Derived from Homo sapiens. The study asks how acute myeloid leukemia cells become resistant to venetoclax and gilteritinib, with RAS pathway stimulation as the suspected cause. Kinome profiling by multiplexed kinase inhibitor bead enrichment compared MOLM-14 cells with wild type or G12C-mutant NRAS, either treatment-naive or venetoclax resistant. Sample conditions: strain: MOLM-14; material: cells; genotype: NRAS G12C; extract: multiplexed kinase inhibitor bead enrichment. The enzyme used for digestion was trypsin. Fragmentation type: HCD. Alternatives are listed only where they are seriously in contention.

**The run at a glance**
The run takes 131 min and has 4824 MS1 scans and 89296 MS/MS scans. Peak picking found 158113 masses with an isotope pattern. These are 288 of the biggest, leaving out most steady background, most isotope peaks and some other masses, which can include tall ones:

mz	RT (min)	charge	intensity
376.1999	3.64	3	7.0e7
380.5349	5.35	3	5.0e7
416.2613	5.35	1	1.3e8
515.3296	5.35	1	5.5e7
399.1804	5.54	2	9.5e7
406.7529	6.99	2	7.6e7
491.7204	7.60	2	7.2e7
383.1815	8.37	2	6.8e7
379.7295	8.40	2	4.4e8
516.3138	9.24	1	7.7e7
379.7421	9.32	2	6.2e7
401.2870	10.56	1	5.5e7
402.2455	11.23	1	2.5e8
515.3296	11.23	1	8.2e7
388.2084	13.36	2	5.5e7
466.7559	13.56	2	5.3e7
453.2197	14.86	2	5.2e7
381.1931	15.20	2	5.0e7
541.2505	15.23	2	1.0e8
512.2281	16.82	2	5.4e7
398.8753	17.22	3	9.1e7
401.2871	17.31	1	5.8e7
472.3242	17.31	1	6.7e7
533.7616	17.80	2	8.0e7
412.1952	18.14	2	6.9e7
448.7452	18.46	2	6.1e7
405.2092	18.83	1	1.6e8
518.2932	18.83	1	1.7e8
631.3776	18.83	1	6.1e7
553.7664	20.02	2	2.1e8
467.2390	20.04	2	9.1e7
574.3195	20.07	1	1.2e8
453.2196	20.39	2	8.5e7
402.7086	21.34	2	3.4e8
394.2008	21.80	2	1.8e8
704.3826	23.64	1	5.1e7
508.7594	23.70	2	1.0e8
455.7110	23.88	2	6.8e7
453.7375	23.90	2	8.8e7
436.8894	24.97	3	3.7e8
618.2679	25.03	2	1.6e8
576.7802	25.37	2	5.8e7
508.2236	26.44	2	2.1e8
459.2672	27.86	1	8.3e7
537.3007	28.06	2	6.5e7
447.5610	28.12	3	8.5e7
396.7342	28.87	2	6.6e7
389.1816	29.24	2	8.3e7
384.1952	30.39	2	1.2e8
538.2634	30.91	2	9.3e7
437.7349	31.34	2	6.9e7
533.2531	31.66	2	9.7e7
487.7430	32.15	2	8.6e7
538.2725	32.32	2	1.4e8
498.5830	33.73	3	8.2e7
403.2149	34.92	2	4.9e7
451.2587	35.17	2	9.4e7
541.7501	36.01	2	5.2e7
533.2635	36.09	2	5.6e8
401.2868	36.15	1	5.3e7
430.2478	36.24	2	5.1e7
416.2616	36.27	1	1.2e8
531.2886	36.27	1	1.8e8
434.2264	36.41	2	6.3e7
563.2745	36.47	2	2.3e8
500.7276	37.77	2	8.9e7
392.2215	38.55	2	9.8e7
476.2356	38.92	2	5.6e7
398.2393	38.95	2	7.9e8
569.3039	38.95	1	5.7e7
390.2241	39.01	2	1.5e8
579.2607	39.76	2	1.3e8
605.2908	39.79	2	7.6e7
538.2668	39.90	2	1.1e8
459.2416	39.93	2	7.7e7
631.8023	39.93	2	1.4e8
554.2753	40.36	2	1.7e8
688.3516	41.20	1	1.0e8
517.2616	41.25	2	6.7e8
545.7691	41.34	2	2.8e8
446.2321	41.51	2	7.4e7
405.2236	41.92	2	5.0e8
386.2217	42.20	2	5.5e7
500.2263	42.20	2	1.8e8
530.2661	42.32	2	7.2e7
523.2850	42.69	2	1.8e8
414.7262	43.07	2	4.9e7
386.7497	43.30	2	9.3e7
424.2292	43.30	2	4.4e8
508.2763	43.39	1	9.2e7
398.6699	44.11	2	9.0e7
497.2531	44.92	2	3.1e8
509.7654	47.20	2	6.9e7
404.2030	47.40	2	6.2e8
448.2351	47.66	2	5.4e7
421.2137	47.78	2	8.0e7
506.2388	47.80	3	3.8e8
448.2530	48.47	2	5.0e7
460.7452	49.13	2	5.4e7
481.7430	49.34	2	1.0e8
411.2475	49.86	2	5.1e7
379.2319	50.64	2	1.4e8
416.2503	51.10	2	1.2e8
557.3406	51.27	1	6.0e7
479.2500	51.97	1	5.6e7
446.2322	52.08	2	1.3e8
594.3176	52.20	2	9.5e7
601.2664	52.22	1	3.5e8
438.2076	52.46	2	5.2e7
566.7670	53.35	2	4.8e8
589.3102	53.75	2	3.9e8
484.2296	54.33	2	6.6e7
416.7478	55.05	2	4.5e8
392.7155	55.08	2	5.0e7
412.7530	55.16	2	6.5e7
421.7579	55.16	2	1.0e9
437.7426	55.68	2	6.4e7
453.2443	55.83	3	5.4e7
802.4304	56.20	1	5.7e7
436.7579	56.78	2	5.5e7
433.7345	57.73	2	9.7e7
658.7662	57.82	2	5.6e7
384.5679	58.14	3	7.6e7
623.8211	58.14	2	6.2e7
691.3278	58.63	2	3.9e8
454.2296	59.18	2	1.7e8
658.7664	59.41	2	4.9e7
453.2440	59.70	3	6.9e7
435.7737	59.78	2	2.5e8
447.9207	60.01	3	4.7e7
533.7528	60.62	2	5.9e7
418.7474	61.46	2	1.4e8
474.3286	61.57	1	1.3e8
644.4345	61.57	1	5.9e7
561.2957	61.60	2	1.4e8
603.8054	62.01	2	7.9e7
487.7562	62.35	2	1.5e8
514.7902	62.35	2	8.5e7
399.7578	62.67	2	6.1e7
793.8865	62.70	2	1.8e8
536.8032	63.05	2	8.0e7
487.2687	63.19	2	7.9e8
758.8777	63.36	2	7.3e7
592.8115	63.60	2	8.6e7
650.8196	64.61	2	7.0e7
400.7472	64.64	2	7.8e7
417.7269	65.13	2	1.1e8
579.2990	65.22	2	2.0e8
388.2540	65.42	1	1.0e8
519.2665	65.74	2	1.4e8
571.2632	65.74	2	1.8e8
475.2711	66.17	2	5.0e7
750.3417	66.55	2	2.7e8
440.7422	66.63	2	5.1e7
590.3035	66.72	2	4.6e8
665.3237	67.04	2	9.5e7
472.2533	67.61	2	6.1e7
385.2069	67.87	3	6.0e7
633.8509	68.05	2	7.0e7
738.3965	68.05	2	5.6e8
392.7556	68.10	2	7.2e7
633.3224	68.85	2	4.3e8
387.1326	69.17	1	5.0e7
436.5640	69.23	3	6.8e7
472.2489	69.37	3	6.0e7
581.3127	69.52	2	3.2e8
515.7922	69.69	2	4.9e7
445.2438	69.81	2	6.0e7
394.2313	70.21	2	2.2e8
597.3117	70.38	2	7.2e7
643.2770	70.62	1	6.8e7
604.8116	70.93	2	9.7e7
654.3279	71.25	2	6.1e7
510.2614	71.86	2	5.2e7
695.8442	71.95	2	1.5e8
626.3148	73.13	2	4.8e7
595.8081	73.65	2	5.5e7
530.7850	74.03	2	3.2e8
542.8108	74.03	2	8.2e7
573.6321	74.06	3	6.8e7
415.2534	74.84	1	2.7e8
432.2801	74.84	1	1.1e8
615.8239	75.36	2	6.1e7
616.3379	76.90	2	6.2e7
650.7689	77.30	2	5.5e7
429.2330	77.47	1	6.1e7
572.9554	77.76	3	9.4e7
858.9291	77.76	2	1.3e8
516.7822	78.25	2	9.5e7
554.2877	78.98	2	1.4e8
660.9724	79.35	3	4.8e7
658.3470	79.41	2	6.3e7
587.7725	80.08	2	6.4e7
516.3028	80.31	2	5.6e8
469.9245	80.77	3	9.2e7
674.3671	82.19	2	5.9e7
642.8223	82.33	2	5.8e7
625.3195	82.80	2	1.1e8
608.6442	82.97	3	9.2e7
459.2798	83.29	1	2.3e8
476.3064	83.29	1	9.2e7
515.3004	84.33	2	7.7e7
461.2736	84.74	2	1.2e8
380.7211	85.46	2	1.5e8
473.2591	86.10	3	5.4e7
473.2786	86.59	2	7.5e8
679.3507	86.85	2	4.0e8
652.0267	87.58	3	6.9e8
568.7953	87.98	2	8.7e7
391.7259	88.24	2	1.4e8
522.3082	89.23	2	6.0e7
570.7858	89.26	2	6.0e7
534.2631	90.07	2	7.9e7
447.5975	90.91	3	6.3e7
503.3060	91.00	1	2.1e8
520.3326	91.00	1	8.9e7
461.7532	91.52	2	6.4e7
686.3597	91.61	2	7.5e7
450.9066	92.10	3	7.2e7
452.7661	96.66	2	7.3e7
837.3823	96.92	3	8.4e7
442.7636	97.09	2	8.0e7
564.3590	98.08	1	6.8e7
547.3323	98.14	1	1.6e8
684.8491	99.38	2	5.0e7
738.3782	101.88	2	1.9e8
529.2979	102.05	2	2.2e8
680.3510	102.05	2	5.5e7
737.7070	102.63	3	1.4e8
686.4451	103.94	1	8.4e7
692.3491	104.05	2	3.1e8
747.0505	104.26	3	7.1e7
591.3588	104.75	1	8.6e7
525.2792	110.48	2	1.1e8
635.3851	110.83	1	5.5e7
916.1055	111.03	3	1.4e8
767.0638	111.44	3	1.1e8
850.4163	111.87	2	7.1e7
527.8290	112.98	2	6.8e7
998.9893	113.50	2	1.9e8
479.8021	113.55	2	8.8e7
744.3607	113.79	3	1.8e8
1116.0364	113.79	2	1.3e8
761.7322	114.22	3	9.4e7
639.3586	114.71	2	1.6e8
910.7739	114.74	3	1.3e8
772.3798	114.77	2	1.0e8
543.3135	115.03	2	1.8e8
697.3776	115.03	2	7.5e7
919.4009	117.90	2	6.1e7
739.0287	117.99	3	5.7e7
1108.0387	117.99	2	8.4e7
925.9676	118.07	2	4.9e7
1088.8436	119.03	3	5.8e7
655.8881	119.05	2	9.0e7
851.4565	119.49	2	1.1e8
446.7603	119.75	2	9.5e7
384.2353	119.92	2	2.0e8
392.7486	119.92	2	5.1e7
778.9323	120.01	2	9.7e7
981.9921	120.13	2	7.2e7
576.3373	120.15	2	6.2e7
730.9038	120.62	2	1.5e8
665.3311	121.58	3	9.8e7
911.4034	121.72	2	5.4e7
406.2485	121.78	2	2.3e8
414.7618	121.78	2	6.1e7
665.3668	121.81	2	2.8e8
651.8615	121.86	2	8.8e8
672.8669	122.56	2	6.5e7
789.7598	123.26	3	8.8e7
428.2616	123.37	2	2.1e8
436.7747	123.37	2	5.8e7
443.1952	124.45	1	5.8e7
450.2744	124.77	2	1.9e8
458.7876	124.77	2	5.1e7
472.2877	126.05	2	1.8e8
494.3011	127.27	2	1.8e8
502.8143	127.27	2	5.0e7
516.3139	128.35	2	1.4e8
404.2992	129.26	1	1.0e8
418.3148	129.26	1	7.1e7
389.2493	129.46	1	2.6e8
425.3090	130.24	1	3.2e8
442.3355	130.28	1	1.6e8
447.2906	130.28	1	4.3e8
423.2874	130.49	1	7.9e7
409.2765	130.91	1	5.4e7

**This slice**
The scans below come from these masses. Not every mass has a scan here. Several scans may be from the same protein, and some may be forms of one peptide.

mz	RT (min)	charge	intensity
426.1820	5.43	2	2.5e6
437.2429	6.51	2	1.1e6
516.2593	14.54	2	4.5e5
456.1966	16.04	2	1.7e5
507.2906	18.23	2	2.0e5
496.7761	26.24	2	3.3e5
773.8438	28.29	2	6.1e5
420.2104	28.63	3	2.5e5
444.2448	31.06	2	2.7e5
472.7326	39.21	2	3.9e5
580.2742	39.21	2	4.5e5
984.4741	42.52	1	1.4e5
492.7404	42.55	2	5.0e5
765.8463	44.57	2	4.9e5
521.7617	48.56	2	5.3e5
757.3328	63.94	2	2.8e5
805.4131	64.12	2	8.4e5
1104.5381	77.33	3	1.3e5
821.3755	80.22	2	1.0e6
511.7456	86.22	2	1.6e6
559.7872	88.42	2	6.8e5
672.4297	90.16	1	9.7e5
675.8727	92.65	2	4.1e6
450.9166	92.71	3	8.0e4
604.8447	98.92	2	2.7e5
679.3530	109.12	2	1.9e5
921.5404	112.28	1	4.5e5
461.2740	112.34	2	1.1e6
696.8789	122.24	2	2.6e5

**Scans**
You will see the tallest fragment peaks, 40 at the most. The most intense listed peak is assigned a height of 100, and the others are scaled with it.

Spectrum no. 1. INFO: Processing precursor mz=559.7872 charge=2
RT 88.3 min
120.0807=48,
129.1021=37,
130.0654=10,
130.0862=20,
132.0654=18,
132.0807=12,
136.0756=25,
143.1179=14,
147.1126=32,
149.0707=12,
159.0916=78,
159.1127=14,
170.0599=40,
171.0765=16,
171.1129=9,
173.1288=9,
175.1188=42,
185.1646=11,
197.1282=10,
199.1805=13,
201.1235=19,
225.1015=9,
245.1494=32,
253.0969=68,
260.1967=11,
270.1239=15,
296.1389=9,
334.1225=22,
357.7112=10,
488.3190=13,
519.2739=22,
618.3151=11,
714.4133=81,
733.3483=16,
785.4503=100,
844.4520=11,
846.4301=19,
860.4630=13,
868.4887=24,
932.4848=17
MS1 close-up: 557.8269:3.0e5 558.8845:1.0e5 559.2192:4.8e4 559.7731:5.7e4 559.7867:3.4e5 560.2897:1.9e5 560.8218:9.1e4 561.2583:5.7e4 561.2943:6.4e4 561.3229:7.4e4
Peak assignments: 175.12: y1 +R, 488.32: y4 +LIS, 714.41: y6 +PE, 357.71: y6^2, 785.45: y7 +A, 932.48: y8 +M[+15.9949], 334.12: b2 +WM[+15.9949], 868.49: y8-CH4SO, 270.12: b2-CH4SO, 159.09: imm(W)
Peptide candidates:
1. WM[+15.9949]APELISR 0.99

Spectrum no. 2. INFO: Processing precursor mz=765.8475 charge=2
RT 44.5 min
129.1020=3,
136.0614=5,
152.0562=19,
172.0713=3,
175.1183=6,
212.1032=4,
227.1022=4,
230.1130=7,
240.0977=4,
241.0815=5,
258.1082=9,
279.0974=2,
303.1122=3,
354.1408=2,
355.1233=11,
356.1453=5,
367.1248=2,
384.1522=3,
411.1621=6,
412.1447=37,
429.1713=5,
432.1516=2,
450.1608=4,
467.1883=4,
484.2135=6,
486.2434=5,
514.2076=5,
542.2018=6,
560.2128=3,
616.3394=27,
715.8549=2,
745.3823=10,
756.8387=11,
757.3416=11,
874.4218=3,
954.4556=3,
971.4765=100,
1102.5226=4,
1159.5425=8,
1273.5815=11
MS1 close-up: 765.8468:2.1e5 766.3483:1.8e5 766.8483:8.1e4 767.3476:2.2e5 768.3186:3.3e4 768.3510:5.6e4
Peak assignments: 175.12: y1 +R, 616.34: y6, 745.38: y7 +E, 874.42: y8 +E, 971.48: y9 +P, 486.24: y9^2, 1102.52: y10 +M, 1159.54: y11 +G, 1273.58: y12 +N, 258.11: b2 +QE, 429.17: b4 +NG, 560.21: b5 +M, 954.46: y9-NH3, 240.10: b2-H2O, 241.08: b2-NH3, 354.14: b3-H2O, 355.12: b3-NH3, 411.16: b4-H2O, 412.14: b4-NH3, 542.20: b5-H2O, 230.11: a2, 756.84: parent-H2O^2, 172.07: int(NG), 227.10: int(PE), 303.11: int(NGM), 356.15: int(PEE), 432.15: int(ENGM), 757.34: parent-H2O^2 13C
Peptide candidates:
1. QENGMPEEPATTAR 0.99

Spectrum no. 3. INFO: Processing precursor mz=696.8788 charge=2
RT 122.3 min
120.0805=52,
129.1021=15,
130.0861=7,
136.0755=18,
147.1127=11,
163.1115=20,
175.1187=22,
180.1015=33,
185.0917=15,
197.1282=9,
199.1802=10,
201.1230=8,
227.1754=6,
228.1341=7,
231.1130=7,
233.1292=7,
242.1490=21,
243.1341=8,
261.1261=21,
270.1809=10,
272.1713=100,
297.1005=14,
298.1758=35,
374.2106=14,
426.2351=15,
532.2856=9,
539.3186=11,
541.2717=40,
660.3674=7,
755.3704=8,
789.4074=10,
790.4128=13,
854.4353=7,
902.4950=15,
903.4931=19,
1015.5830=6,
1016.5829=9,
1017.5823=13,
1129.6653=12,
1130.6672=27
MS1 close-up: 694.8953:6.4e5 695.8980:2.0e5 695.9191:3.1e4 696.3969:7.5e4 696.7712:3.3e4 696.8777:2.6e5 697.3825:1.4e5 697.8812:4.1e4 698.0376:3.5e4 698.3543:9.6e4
Peak assignments: 175.12: y1 +R, 272.17: y2 +P, 541.27: y5 +PGD, 755.37: y7 +VD, 854.44: y8 +V, 185.09: b2 +[+42.0106]-AA, 298.18: b3 +L, 426.24: b4 +Q, 539.32: b5 +L, 270.18: a3
Peptide candidates:
1. [+42.0106]-AALQLVVDPGDPR 0.90

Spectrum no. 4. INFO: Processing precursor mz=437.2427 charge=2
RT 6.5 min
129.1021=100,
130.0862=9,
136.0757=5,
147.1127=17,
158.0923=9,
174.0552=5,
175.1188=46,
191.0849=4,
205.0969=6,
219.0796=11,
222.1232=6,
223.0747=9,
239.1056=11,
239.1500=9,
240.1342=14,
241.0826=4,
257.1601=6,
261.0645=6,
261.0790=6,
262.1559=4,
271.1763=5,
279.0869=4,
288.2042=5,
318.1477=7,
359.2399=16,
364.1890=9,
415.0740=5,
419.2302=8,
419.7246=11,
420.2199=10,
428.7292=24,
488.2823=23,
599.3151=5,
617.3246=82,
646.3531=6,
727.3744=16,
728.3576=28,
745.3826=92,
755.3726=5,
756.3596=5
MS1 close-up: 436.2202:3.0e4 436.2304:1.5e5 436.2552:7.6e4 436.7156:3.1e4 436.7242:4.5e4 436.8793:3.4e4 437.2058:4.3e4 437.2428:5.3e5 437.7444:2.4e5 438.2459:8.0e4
Peak assignments: 175.12: y1 +R, 288.20: y2 +L, 359.24: y3 +A, 488.28: y4 +E, 617.32: y5 +E, 745.38: y6 +Q, 257.16: b2 +KQ, 158.09: y1-NH3, 271.18: y2-NH3, 599.32: y5-H2O, 727.37: y6-H2O, 728.36: y6-NH3, 364.19: y6-H2O^2, 239.15: b2-H2O, 240.13: b2-NH3, 428.73: parent-NH3^2
Peptide candidates:
1. KQEEALR 0.99

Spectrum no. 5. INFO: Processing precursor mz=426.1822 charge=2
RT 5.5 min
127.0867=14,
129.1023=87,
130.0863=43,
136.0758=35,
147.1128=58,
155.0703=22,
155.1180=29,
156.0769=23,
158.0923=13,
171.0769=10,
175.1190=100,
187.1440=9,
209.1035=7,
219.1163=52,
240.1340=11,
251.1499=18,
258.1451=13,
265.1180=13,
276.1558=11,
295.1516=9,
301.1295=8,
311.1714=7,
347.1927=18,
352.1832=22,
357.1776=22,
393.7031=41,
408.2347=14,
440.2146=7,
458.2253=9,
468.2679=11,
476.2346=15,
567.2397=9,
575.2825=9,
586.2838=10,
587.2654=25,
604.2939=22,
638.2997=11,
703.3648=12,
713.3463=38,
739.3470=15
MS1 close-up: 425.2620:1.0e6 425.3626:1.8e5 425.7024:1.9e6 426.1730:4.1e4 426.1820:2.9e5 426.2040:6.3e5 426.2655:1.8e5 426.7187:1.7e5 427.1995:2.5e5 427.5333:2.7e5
Peak assignments: 175.12: y1 +R, 575.28: y5, 158.09: y1-NH3
Peptide candidates:
1. M[+15.9949]EEEAAR 0.90
Likely also present: M[+15.9949]VQEAEK/2 at m/z 425.70, with 147.11: y1, 276.16: y2, 347.19: y3, 476.23: y4, 604.29: y5, 703.36: y6

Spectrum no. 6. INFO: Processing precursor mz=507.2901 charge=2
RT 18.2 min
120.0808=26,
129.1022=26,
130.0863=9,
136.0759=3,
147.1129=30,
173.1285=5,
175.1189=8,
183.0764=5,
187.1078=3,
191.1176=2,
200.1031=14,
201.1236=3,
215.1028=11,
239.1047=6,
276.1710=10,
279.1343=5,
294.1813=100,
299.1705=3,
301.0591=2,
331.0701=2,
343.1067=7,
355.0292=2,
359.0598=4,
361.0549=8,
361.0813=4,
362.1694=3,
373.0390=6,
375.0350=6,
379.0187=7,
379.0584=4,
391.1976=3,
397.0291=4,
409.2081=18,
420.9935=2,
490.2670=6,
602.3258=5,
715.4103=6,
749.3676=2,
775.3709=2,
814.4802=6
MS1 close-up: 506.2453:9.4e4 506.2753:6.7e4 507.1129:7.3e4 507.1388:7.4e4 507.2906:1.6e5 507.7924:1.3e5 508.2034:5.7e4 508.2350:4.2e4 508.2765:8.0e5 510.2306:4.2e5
Peak assignments: 147.11: y1 +K, 602.33: y5, 715.41: y6 +L, 814.48: y7 +V, 200.10: b2 +AQ, 299.17: b3 +V, 129.10: y1-H2O, 130.09: y1-NH3, 183.08: b2-NH3
Peptide candidates:
1. AQVLAQQQK 0.99

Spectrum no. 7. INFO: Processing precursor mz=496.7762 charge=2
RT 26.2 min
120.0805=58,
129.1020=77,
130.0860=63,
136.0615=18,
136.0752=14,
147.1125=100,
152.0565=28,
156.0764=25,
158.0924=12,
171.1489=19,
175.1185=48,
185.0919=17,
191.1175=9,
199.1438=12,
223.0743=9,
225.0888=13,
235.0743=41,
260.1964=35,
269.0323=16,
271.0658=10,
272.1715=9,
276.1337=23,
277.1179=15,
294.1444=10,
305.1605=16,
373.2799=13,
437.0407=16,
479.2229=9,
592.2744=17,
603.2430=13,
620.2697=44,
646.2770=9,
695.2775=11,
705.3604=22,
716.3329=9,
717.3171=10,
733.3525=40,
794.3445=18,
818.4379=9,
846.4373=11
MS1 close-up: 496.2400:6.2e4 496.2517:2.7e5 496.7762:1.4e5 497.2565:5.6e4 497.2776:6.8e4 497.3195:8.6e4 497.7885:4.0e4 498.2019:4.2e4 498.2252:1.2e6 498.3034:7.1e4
Peak assignments: 147.11: y1 +K, 260.20: y2 +I, 373.28: y3 +L, 235.07: b2 +M[+15.9949]S, 620.27: b5 +KQE, 733.35: b6 +L, 846.44: b7 +I, 129.10: y1-H2O, 130.09: y1-NH3, 603.24: b5-NH3, 716.33: b6-NH3, 592.27: a5, 705.36: a6, 818.44: a7
Peptide candidates:
1. M[+15.9949]SKQELIK 0.98

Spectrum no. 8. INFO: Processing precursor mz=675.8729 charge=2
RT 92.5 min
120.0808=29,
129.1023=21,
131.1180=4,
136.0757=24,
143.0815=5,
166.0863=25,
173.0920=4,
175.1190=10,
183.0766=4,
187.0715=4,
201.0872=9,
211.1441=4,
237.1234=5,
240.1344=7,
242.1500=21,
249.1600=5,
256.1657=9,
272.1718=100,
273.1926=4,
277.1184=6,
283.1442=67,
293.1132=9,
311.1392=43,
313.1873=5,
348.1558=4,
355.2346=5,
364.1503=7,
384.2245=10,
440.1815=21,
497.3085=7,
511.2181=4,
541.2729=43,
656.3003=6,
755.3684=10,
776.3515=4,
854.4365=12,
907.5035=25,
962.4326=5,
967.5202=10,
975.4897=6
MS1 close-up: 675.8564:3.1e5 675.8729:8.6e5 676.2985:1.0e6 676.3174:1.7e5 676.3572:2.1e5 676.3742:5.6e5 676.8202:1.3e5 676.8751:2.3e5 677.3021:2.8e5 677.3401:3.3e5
Compared with scan 3, this peptide measures about 42.01 Da lighter. Shared peaks include that scan's y1, y2, y5, y7 and y8. Shifted by that mass: scan 3's b2 to 143.08, b3 to 256.17, b4 to 384.22, b5 to 497.31.
Peak assignments: 175.12: y1 +R, 272.17: y2 +P, 541.27: y5 +PGD, 656.30: y6 +D, 755.37: y7 +V, 854.44: y8 +V, 967.52: y9 +L, 143.08: b2 +AA, 256.17: b3 +L, 384.22: b4 +Q, 497.31: b5 +L, 313.19: int(ALQ), 355.23: int(LQL)
Peptide candidates:
1. AALQLVVDPGDPR 0.99

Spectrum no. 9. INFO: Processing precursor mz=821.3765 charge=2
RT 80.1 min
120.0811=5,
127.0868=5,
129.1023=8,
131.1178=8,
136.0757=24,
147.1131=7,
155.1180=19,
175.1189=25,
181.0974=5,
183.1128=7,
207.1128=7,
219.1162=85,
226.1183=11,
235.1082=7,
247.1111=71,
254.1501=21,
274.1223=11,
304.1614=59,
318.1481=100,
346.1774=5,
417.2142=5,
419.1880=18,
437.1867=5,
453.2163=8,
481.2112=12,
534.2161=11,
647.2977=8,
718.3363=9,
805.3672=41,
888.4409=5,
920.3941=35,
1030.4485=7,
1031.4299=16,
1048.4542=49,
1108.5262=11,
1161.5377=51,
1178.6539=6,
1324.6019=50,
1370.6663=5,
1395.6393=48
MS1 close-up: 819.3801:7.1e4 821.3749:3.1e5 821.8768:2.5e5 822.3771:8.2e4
Peak assignments: 175.12: y1 +R, 304.16: y2 +E, 419.19: y3 +D, 534.22: y4 +D, 647.30: y5 +L, 718.34: y6 +A, 805.37: y7 +S, 920.39: y8 +D, 1048.45: y9 +Q, 1161.54: y10 +L, 1324.60: y11 +Y, 1395.64: y12 +A, 247.11: b2 +M[+15.9949]V, 318.15: b3 +A, 481.21: b4 +Y, 1108.53: b10, 1030.45: y9-H2O, 1031.43: y9-NH3, 183.11: b2-CH4SO, 254.15: b3-CH4SO, 417.21: b4-CH4SO, 219.12: a2, 453.22: a4, 207.11: int(AY-CO), 235.11: int(AY), 136.08: imm(Y)
Peptide candidates:
1. M[+15.9949]VAYLQDSALDDER 0.99

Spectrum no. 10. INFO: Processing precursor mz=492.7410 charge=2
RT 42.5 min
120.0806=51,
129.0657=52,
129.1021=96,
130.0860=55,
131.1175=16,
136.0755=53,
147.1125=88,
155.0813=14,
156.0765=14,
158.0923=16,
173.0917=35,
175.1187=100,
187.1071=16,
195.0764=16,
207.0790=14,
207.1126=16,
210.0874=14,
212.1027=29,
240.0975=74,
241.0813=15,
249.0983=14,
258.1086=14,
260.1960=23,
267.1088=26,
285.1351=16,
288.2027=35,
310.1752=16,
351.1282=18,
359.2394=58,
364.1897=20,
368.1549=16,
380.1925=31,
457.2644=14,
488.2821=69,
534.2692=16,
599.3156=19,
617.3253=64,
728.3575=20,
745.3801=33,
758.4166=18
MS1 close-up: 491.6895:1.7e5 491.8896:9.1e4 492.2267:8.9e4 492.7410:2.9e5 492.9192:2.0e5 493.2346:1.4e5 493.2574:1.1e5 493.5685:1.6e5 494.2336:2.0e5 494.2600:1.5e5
Peak assignments: 175.12: y1 +R, 288.20: y2 +L, 359.24: y3 +A, 488.28: y4 +E, 617.33: y5 +E, 745.38: y6 +Q, 240.10: b2 +[-17.0265]-QQ, 368.15: b3 +Q, 158.09: y1-NH3, 599.32: y5-H2O, 728.36: y6-NH3, 364.19: y6-H2O^2, 351.13: b3-NH3, 212.10: a2, 258.11: int(QE)
Peptide candidates:
1. [-17.0265]-QQQEEALR 0.99

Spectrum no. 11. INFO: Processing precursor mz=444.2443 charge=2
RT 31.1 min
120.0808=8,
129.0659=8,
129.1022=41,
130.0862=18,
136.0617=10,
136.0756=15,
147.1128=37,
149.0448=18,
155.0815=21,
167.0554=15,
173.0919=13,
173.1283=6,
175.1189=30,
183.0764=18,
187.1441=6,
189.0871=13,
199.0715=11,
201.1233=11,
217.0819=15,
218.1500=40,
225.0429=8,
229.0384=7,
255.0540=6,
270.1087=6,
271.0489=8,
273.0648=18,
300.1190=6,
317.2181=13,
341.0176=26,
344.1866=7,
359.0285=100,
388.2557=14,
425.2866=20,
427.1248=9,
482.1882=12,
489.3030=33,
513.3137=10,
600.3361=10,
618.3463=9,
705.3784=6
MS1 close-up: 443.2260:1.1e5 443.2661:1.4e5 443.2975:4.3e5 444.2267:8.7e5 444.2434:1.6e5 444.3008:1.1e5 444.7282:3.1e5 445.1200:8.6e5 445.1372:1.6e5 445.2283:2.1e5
Peak assignments: no assignments
Peptide candidates: unknown

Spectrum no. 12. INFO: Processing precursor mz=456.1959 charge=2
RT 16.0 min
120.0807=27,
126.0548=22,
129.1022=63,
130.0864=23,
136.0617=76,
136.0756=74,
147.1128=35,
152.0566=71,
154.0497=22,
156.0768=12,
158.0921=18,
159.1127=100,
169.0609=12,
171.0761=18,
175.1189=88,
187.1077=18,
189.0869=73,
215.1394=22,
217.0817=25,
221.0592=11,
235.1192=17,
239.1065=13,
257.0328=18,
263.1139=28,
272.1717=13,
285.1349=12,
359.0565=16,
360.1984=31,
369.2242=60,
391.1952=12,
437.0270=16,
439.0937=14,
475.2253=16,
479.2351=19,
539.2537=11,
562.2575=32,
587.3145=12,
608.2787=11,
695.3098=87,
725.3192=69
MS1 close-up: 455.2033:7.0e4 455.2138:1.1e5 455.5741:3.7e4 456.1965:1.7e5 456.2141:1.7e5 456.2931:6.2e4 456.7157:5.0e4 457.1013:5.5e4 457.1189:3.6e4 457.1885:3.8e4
Peak assignments: 175.12: y1 +R, 479.24: y3 +NW[+3.9949], 608.28: y4 +E, 695.31: y5 +S, 217.08: b2 +SE, 158.09: y1-NH3, 189.09: a2
Peptide candidates:
1. SESENW[+3.9949]R 0.90

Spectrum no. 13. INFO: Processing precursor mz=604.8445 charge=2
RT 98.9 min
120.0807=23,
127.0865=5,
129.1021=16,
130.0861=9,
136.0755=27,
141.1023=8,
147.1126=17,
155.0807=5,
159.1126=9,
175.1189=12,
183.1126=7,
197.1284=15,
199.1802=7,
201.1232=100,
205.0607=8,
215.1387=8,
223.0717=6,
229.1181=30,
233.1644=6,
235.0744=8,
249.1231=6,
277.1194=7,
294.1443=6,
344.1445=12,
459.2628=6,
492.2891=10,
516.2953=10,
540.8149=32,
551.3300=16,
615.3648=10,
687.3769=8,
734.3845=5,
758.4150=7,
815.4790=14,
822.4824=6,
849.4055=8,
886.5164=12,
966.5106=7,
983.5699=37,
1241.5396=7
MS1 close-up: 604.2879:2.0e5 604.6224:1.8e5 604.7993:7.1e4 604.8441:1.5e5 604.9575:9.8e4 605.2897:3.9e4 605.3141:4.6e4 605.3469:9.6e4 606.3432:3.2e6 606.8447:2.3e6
Peak assignments: 175.12: y1 +R, 516.30: y4 +PLM, 615.36: y5 +V, 815.48: y7 +SI, 886.52: y8 +A, 983.57: y9 +P, 492.29: y9^2, 540.81: y10^2 +P
Peptide candidates:
1. AGPPASIVPLMR 0.99

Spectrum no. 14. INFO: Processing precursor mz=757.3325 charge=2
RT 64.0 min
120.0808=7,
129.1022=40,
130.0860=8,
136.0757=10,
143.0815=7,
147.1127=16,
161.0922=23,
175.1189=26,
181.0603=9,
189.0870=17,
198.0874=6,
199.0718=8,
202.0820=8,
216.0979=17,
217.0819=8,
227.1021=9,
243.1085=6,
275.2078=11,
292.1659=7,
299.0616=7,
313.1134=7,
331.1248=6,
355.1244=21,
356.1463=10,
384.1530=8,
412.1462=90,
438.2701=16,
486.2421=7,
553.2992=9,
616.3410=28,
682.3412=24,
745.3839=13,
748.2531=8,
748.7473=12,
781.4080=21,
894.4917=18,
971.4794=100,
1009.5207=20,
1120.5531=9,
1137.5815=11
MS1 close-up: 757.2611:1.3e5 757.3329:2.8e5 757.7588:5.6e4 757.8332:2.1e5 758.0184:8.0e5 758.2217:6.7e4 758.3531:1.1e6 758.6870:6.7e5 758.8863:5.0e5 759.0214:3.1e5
Compared with scan 2, this peptide measures about 17.03 Da lighter. Recurring here: that scan's y1, y6, y7, y9 and y9^2. Moved by the same mass: that scan's b4 to 412.15.
Peak assignments: 175.12: y1 +R, 616.34: y6, 745.38: y7 +E, 971.48: y9 +PE, 486.24: y9^2, 355.12: b3 +[-17.0265]-QEN, 412.15: b4 +G, 384.15: a4, 227.10: int(PE), 356.15: int(PEE)
Peptide candidates:
1. [-17.0265]-QENGMPEEPATTAR 0.90

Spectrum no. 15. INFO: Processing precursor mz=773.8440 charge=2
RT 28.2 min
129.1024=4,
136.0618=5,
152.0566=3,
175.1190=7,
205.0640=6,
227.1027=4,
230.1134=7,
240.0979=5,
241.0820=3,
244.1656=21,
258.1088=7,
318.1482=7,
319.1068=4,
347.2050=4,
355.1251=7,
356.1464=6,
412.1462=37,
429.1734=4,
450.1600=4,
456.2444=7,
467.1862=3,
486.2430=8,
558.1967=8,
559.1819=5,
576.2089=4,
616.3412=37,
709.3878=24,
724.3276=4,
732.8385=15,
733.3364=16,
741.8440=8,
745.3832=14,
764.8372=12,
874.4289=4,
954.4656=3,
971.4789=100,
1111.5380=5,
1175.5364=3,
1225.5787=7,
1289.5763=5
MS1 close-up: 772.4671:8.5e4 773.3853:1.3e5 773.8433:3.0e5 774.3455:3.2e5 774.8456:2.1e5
Against scan 2, this peptide measures about 15.99 Da heavier. The peaks in common include that scan's b2, b4, y1, y6, y7, y8, y9 and y9^2. Shifted by that mass: scan 2's b5 to 576.21, y11 to 1175.54, y12 to 1289.58.
Peak assignments: 175.12: y1 +R, 347.21: y3 +TA, 616.34: y6 +PAT, 745.38: y7 +E, 874.43: y8 +E, 971.48: y9 +P, 486.24: y9^2, 1175.54: y11 +GM[+15.9949], 1289.58: y12 +N, 258.11: b2 +QE, 429.17: b4 +NG, 576.21: b5 +M[+15.9949], 1111.54: y11-CH4SO, 1225.58: y12-CH4SO, 240.10: b2-H2O, 241.08: b2-NH3, 355.13: b3-NH3, 412.15: b4-NH3, 558.20: b5-H2O, 559.18: b5-NH3, 230.11: a2, 741.84: parent-CH4SO^2, 764.84: parent-H2O^2, 205.06: int(GM[+15.9949]), 227.10: int(PE), 319.11: int(NGM[+15.9949]), 356.15: int(PEE)
Peptide candidates:
1. QENGM[+15.9949]PEEPATTAR 0.99

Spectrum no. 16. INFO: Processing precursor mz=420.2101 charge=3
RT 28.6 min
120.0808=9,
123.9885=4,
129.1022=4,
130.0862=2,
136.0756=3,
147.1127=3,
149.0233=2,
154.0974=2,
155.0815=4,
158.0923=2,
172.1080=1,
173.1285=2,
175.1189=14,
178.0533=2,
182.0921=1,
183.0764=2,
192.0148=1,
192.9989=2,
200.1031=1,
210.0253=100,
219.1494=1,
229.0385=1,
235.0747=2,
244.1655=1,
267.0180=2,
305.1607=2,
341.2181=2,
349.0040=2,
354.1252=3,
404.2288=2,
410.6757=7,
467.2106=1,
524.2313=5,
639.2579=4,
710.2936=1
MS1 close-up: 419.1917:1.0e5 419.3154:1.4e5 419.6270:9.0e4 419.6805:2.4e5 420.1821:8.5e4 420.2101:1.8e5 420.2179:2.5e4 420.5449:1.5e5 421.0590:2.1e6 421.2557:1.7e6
Peak assignments: 147.11: y1 +K, 244.17: y2 +P, 129.10: y1-H2O, 130.09: y1-NH3, 120.08: imm(F)
Peptide candidates:
1. FNISSHNQSPK 0.60
2. none of these 0.40

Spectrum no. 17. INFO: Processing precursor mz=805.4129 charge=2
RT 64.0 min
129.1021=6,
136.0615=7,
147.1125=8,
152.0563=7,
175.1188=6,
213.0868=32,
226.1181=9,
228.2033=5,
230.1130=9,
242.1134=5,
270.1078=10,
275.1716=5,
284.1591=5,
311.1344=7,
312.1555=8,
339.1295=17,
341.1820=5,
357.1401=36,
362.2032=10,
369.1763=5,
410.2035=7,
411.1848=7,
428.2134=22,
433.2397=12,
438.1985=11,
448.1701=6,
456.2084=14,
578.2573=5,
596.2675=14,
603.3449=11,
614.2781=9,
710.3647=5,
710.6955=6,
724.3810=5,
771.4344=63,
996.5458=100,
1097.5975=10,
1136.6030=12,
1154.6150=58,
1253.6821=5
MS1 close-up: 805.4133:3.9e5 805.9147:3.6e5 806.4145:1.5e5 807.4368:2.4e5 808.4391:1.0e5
Peak assignments: 147.11: y1 +K, 275.17: y3 +GA, 362.20: y4 +S, 433.24: y5 +A, 603.34: y7 +GL, 771.43: y9 +PA, 996.55: y11 +PQ, 1097.60: y12 +T, 1154.62: y13 +G, 1253.68: y14 +V, 242.11: b3 +SGP, 357.14: b4 +D, 456.21: b5 +V, 614.28: b7 +GT, 129.10: y1-H2O, 1136.60: y13-H2O, 724.38: y16-H2O^2, 339.13: b4-H2O, 438.20: b5-H2O, 596.27: b7-H2O, 428.21: a5, 213.09: int(PD), 226.12: int(PQ), 270.11: int(GPD), 312.16: int(PDV), 369.18: int(GPDV)
Peptide candidates:
1. SGPDVGTPQPAGLASGAK 0.99

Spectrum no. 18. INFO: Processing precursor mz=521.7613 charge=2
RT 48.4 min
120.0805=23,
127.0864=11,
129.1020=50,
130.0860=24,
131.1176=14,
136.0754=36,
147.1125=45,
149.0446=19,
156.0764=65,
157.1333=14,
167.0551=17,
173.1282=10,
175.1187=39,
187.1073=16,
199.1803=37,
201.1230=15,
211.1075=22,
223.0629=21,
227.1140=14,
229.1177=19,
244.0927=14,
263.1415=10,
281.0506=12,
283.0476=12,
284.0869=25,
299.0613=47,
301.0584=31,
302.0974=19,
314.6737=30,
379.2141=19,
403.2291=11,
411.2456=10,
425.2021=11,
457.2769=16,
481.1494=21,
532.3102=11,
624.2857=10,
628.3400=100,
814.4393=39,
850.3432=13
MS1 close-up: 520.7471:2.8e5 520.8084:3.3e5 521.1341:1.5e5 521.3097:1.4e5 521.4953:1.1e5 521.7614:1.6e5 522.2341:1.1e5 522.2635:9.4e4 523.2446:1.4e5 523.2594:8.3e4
Peak assignments: 175.12: y1 +R, 403.23: y3 +VE, 628.34: y5 +PQ, 314.67: y5^2, 302.10: b3 +EGD, 284.09: b3-H2O
Peptide candidates:
1. EGDLPQVER 0.98

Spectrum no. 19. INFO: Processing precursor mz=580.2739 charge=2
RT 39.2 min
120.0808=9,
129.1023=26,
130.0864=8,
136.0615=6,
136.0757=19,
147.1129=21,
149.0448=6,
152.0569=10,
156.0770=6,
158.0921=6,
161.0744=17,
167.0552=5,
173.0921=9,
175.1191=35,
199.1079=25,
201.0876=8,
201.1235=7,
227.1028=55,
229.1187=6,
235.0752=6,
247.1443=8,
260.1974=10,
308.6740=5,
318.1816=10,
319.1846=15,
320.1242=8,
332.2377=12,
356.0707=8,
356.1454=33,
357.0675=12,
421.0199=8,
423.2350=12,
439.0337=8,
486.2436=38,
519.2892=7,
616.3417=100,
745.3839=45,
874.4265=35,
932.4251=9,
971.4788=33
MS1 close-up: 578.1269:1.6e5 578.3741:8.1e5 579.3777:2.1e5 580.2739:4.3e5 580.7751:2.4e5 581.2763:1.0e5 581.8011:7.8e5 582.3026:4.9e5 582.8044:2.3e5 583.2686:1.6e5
Relative to scan 2, the neutral mass is about 371.15 Da lighter. The peaks in common include scan 2's y1, y6, y7, y8, y9 and y9^2.
Peak assignments: 175.12: y1 +R, 519.29: y5, 616.34: y6 +P, 308.67: y6^2, 745.38: y7 +E, 874.43: y8 +E, 971.48: y9 +P, 486.24: y9^2, 158.09: y1-NH3, 161.07: a2, 173.09: int(AT), 199.11: int(PE-CO), 227.10: int(PE), 356.15: int(PEE)
Peptide candidates:
1. GMPEEPATTAR 0.99

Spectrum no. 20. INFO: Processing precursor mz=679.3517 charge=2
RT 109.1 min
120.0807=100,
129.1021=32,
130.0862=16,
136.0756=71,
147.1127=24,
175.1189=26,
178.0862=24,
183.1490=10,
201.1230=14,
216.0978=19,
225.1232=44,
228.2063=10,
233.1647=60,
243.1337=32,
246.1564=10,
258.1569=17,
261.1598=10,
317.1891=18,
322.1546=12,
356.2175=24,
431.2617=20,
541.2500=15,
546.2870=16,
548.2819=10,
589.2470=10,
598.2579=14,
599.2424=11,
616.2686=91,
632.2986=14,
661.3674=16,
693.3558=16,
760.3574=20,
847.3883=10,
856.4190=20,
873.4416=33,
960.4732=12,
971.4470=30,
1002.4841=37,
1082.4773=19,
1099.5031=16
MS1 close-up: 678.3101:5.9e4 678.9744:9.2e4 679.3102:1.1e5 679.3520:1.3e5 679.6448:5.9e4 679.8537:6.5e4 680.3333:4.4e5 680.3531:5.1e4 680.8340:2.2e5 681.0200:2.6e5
Peak assignments: 175.12: y1 +R, 246.16: y2 +A, 632.30: y5 +QEE, 760.36: y6 +Q, 873.44: y7 +I, 1002.48: y8 +E, 243.13: b2 +[+42.0106]-SL, 356.22: b3 +L, 856.42: y7-NH3, 225.12: b2-H2O
Peptide candidates:
1. [+42.0106]-SLLEIQQEEAR 0.85
2. none of these 0.15

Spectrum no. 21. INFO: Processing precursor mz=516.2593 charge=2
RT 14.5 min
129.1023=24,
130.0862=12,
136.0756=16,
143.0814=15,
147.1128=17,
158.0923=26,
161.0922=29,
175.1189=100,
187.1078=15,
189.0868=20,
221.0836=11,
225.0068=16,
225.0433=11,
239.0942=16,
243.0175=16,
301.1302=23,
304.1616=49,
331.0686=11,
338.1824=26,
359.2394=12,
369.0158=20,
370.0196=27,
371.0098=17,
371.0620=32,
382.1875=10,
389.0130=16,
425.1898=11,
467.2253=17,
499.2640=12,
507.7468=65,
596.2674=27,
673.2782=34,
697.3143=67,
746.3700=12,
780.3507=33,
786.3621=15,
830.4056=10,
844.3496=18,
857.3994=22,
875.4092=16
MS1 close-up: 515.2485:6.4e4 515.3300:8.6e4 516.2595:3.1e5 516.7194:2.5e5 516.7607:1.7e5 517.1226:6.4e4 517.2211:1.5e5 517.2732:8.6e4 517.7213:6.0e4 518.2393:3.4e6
Peak assignments: 175.12: y1 +R, 359.24: y3 +LA, 746.37: y6 +EEE, 875.41: y7 +E, 673.28: b5, 786.36: b6 +L, 857.40: b7 +A, 158.09: y1-NH3, 507.75: parent-NH3^2
Peptide candidates:
1. REEEELAR 0.99
Likely also present: TSM[+15.9949]TEEYR/2 at m/z 516.72, with 189.09: b2, 338.18: y2, 467.23: y3, 596.27: y4, 697.31: y5, 844.35: y6

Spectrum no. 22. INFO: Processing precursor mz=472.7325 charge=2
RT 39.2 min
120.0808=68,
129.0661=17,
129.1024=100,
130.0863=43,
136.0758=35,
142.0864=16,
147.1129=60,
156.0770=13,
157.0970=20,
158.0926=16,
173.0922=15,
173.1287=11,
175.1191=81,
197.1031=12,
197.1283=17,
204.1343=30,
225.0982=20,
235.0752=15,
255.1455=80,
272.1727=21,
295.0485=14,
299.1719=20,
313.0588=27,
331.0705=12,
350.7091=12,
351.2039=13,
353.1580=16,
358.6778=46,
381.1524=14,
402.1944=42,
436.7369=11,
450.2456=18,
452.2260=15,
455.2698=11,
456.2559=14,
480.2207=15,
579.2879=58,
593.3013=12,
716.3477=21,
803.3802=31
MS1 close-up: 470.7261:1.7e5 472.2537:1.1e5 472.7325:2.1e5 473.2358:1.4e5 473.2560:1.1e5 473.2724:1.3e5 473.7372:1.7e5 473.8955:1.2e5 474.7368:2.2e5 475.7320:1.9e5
Peak assignments: 175.12: y1 +R, 450.25: y3 +QF, 579.29: y4 +E, 716.35: y5 +H, 358.68: y5^2, 803.38: y6 +S, 402.19: y6^2, 142.09: b1 +[+42.0106]-V, 158.09: y1-NH3, 120.08: imm(F)
Peptide candidates:
1. [+42.0106]-VSHEQFR 0.85
2. none of these 0.15

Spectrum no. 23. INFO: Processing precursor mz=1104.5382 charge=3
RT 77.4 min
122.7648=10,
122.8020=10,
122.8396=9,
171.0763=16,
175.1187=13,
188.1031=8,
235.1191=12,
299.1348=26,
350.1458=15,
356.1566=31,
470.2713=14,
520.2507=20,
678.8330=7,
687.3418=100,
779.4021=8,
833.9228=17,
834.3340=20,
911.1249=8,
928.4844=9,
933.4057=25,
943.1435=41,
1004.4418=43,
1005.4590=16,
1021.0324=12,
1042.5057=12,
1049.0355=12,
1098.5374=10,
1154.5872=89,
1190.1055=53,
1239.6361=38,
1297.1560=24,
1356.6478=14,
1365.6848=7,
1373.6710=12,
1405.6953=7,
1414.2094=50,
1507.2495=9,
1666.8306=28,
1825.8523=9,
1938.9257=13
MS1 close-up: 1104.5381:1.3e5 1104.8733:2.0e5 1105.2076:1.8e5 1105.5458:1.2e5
Peak assignments: 175.12: y1 +R, 470.27: y4 +PPT, 1373.67: y13, 687.34: y13^2, 779.40: y15^2 +AI, 928.48: y19^2, 1049.04: y22^2 +GPS, 1154.59: y24^2 +PN, 1190.11: y25^2 +A, 1239.64: y26^2 +V, 1297.16: y27^2 +D, 1365.68: y28^2 +H, 1414.21: y29^2 +P, 1507.25: y31^2 +GE, 171.08: b2 +[+42.0106]-GA, 299.13: b3 +Q, 356.16: b4 +G, 834.33: b8, 933.41: b9 +V, 1004.44: b10 +A, 1825.85: b20, 1938.93: b21 +I, 1356.65: y13-NH3, 678.83: y13-NH3^2, 1405.70: y29-NH3^2, 1098.54: parent-H2O^3, 235.12: int(PH), 350.15: int(PHD), 520.25: int(PHDVA)
Peptide candidates:
1. [+42.0106]-GAQGEPHDVAPNGPSAGGLAIPQSSSSSSRPPTR 0.40
2. none of these 0.60

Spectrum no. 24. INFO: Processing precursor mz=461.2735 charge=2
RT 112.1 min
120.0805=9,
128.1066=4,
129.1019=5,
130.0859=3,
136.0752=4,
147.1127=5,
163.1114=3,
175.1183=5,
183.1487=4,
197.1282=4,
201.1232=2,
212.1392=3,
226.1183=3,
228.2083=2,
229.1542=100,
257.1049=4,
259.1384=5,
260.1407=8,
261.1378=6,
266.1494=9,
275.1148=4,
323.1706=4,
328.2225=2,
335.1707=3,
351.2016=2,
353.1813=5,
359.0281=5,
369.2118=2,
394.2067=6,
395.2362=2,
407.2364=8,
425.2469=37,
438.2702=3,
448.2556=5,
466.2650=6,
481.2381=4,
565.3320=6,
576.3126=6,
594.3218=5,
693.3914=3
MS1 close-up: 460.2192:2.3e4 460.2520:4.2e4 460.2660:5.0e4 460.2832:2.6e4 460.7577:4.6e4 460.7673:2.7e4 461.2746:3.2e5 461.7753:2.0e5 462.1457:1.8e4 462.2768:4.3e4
Peak assignments: 229.15: y2 +PL, 328.22: y3 +V, 226.12: b3 +AGP, 323.17: b4 +P, 394.21: b5 +A, 481.24: b6 +S, 594.32: b7 +I, 693.39: b8 +V, 576.31: b7-H2O, 197.13: int(VP), 201.12: int(SI), 266.15: int(PPA), 353.18: int(PPAS), 369.21: int(PASI), 466.27: int(PPASI), 565.33: int(PPASIV)
Peptide candidates:
1. AGPPASIVPL 0.99

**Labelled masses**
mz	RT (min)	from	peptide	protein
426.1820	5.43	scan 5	M[+15.9949]EEEAAR	GIGYF2
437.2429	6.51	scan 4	KQEEALR	GIGYF2
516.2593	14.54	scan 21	REEEELAR	GIGYF2
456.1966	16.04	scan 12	SESENW[+3.9949]R	GIGYF2
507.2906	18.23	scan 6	AQVLAQQQK	GIGYF2
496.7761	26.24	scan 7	M[+15.9949]SKQELIK	HEXIM1
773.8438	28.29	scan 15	QENGM[+15.9949]PEEPATTAR	PAK4
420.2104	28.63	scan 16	FNISSHNQSPK (uncertain)	ANAPC1, if the peptide is right
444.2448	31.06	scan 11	unassigned	-
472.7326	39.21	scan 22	[+42.0106]-VSHEQFR	PAK4 (or a close relative)
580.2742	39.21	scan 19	GMPEEPATTAR	PAK4
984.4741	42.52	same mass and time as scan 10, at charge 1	[-17.0265]-QQQEEALR	GIGYF2
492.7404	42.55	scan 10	[-17.0265]-QQQEEALR	GIGYF2
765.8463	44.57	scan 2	QENGMPEEPATTAR	PAK4
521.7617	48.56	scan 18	EGDLPQVER	COG4
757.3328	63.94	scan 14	[-17.0265]-QENGMPEEPATTAR	PAK4
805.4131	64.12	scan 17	SGPDVGTPQPAGLASGAK	PAK4
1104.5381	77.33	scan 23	[+42.0106]-GAQGEPHDVAPNGPSAGGLAIPQSSSSSSRPPTR (only a guess)	PAK4, if the peptide is right
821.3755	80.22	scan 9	M[+15.9949]VAYLQDSALDDER	GIGYF2
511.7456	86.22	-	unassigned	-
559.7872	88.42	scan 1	WM[+15.9949]APELISR	PAK4
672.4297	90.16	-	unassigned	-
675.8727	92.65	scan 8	AALQLVVDPGDPR	PAK4
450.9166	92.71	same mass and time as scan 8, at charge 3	AALQLVVDPGDPR	PAK4
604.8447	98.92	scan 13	AGPPASIVPLMR	PAK4
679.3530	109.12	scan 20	[+42.0106]-SLLEIQQEEAR	GIGYF2
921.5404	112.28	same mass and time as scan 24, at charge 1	AGPPASIVPL	PAK4
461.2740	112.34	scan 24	AGPPASIVPL	PAK4
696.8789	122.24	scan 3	[+42.0106]-AALQLVVDPGDPR	PAK4

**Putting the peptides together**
- Scans 1, 2, 3, 8, 13, 14, 15, 17, 19, 22 and 24: 8 peptides of Serine/threonine-protein kinase PAK 4 (PAK4, O96013). These scans cover residues 113-126, 181-198, 299-318, 481-489 and 575-586 of its 591 residues. 1 of the peptides could also come from a close relative. Scan 23 may belong here too.
- Scans 4, 5, 6, 9, 10, 12, 20 and 21: 8 peptides of GRB10-interacting GYF protein 2 (GIGYF2, Q6Y7W6). These scans cover residues 199-205, 498-511, 637-645, 780-787, 789-795, 814-821, 868-874 and 1001-1011 of its 1299 residues.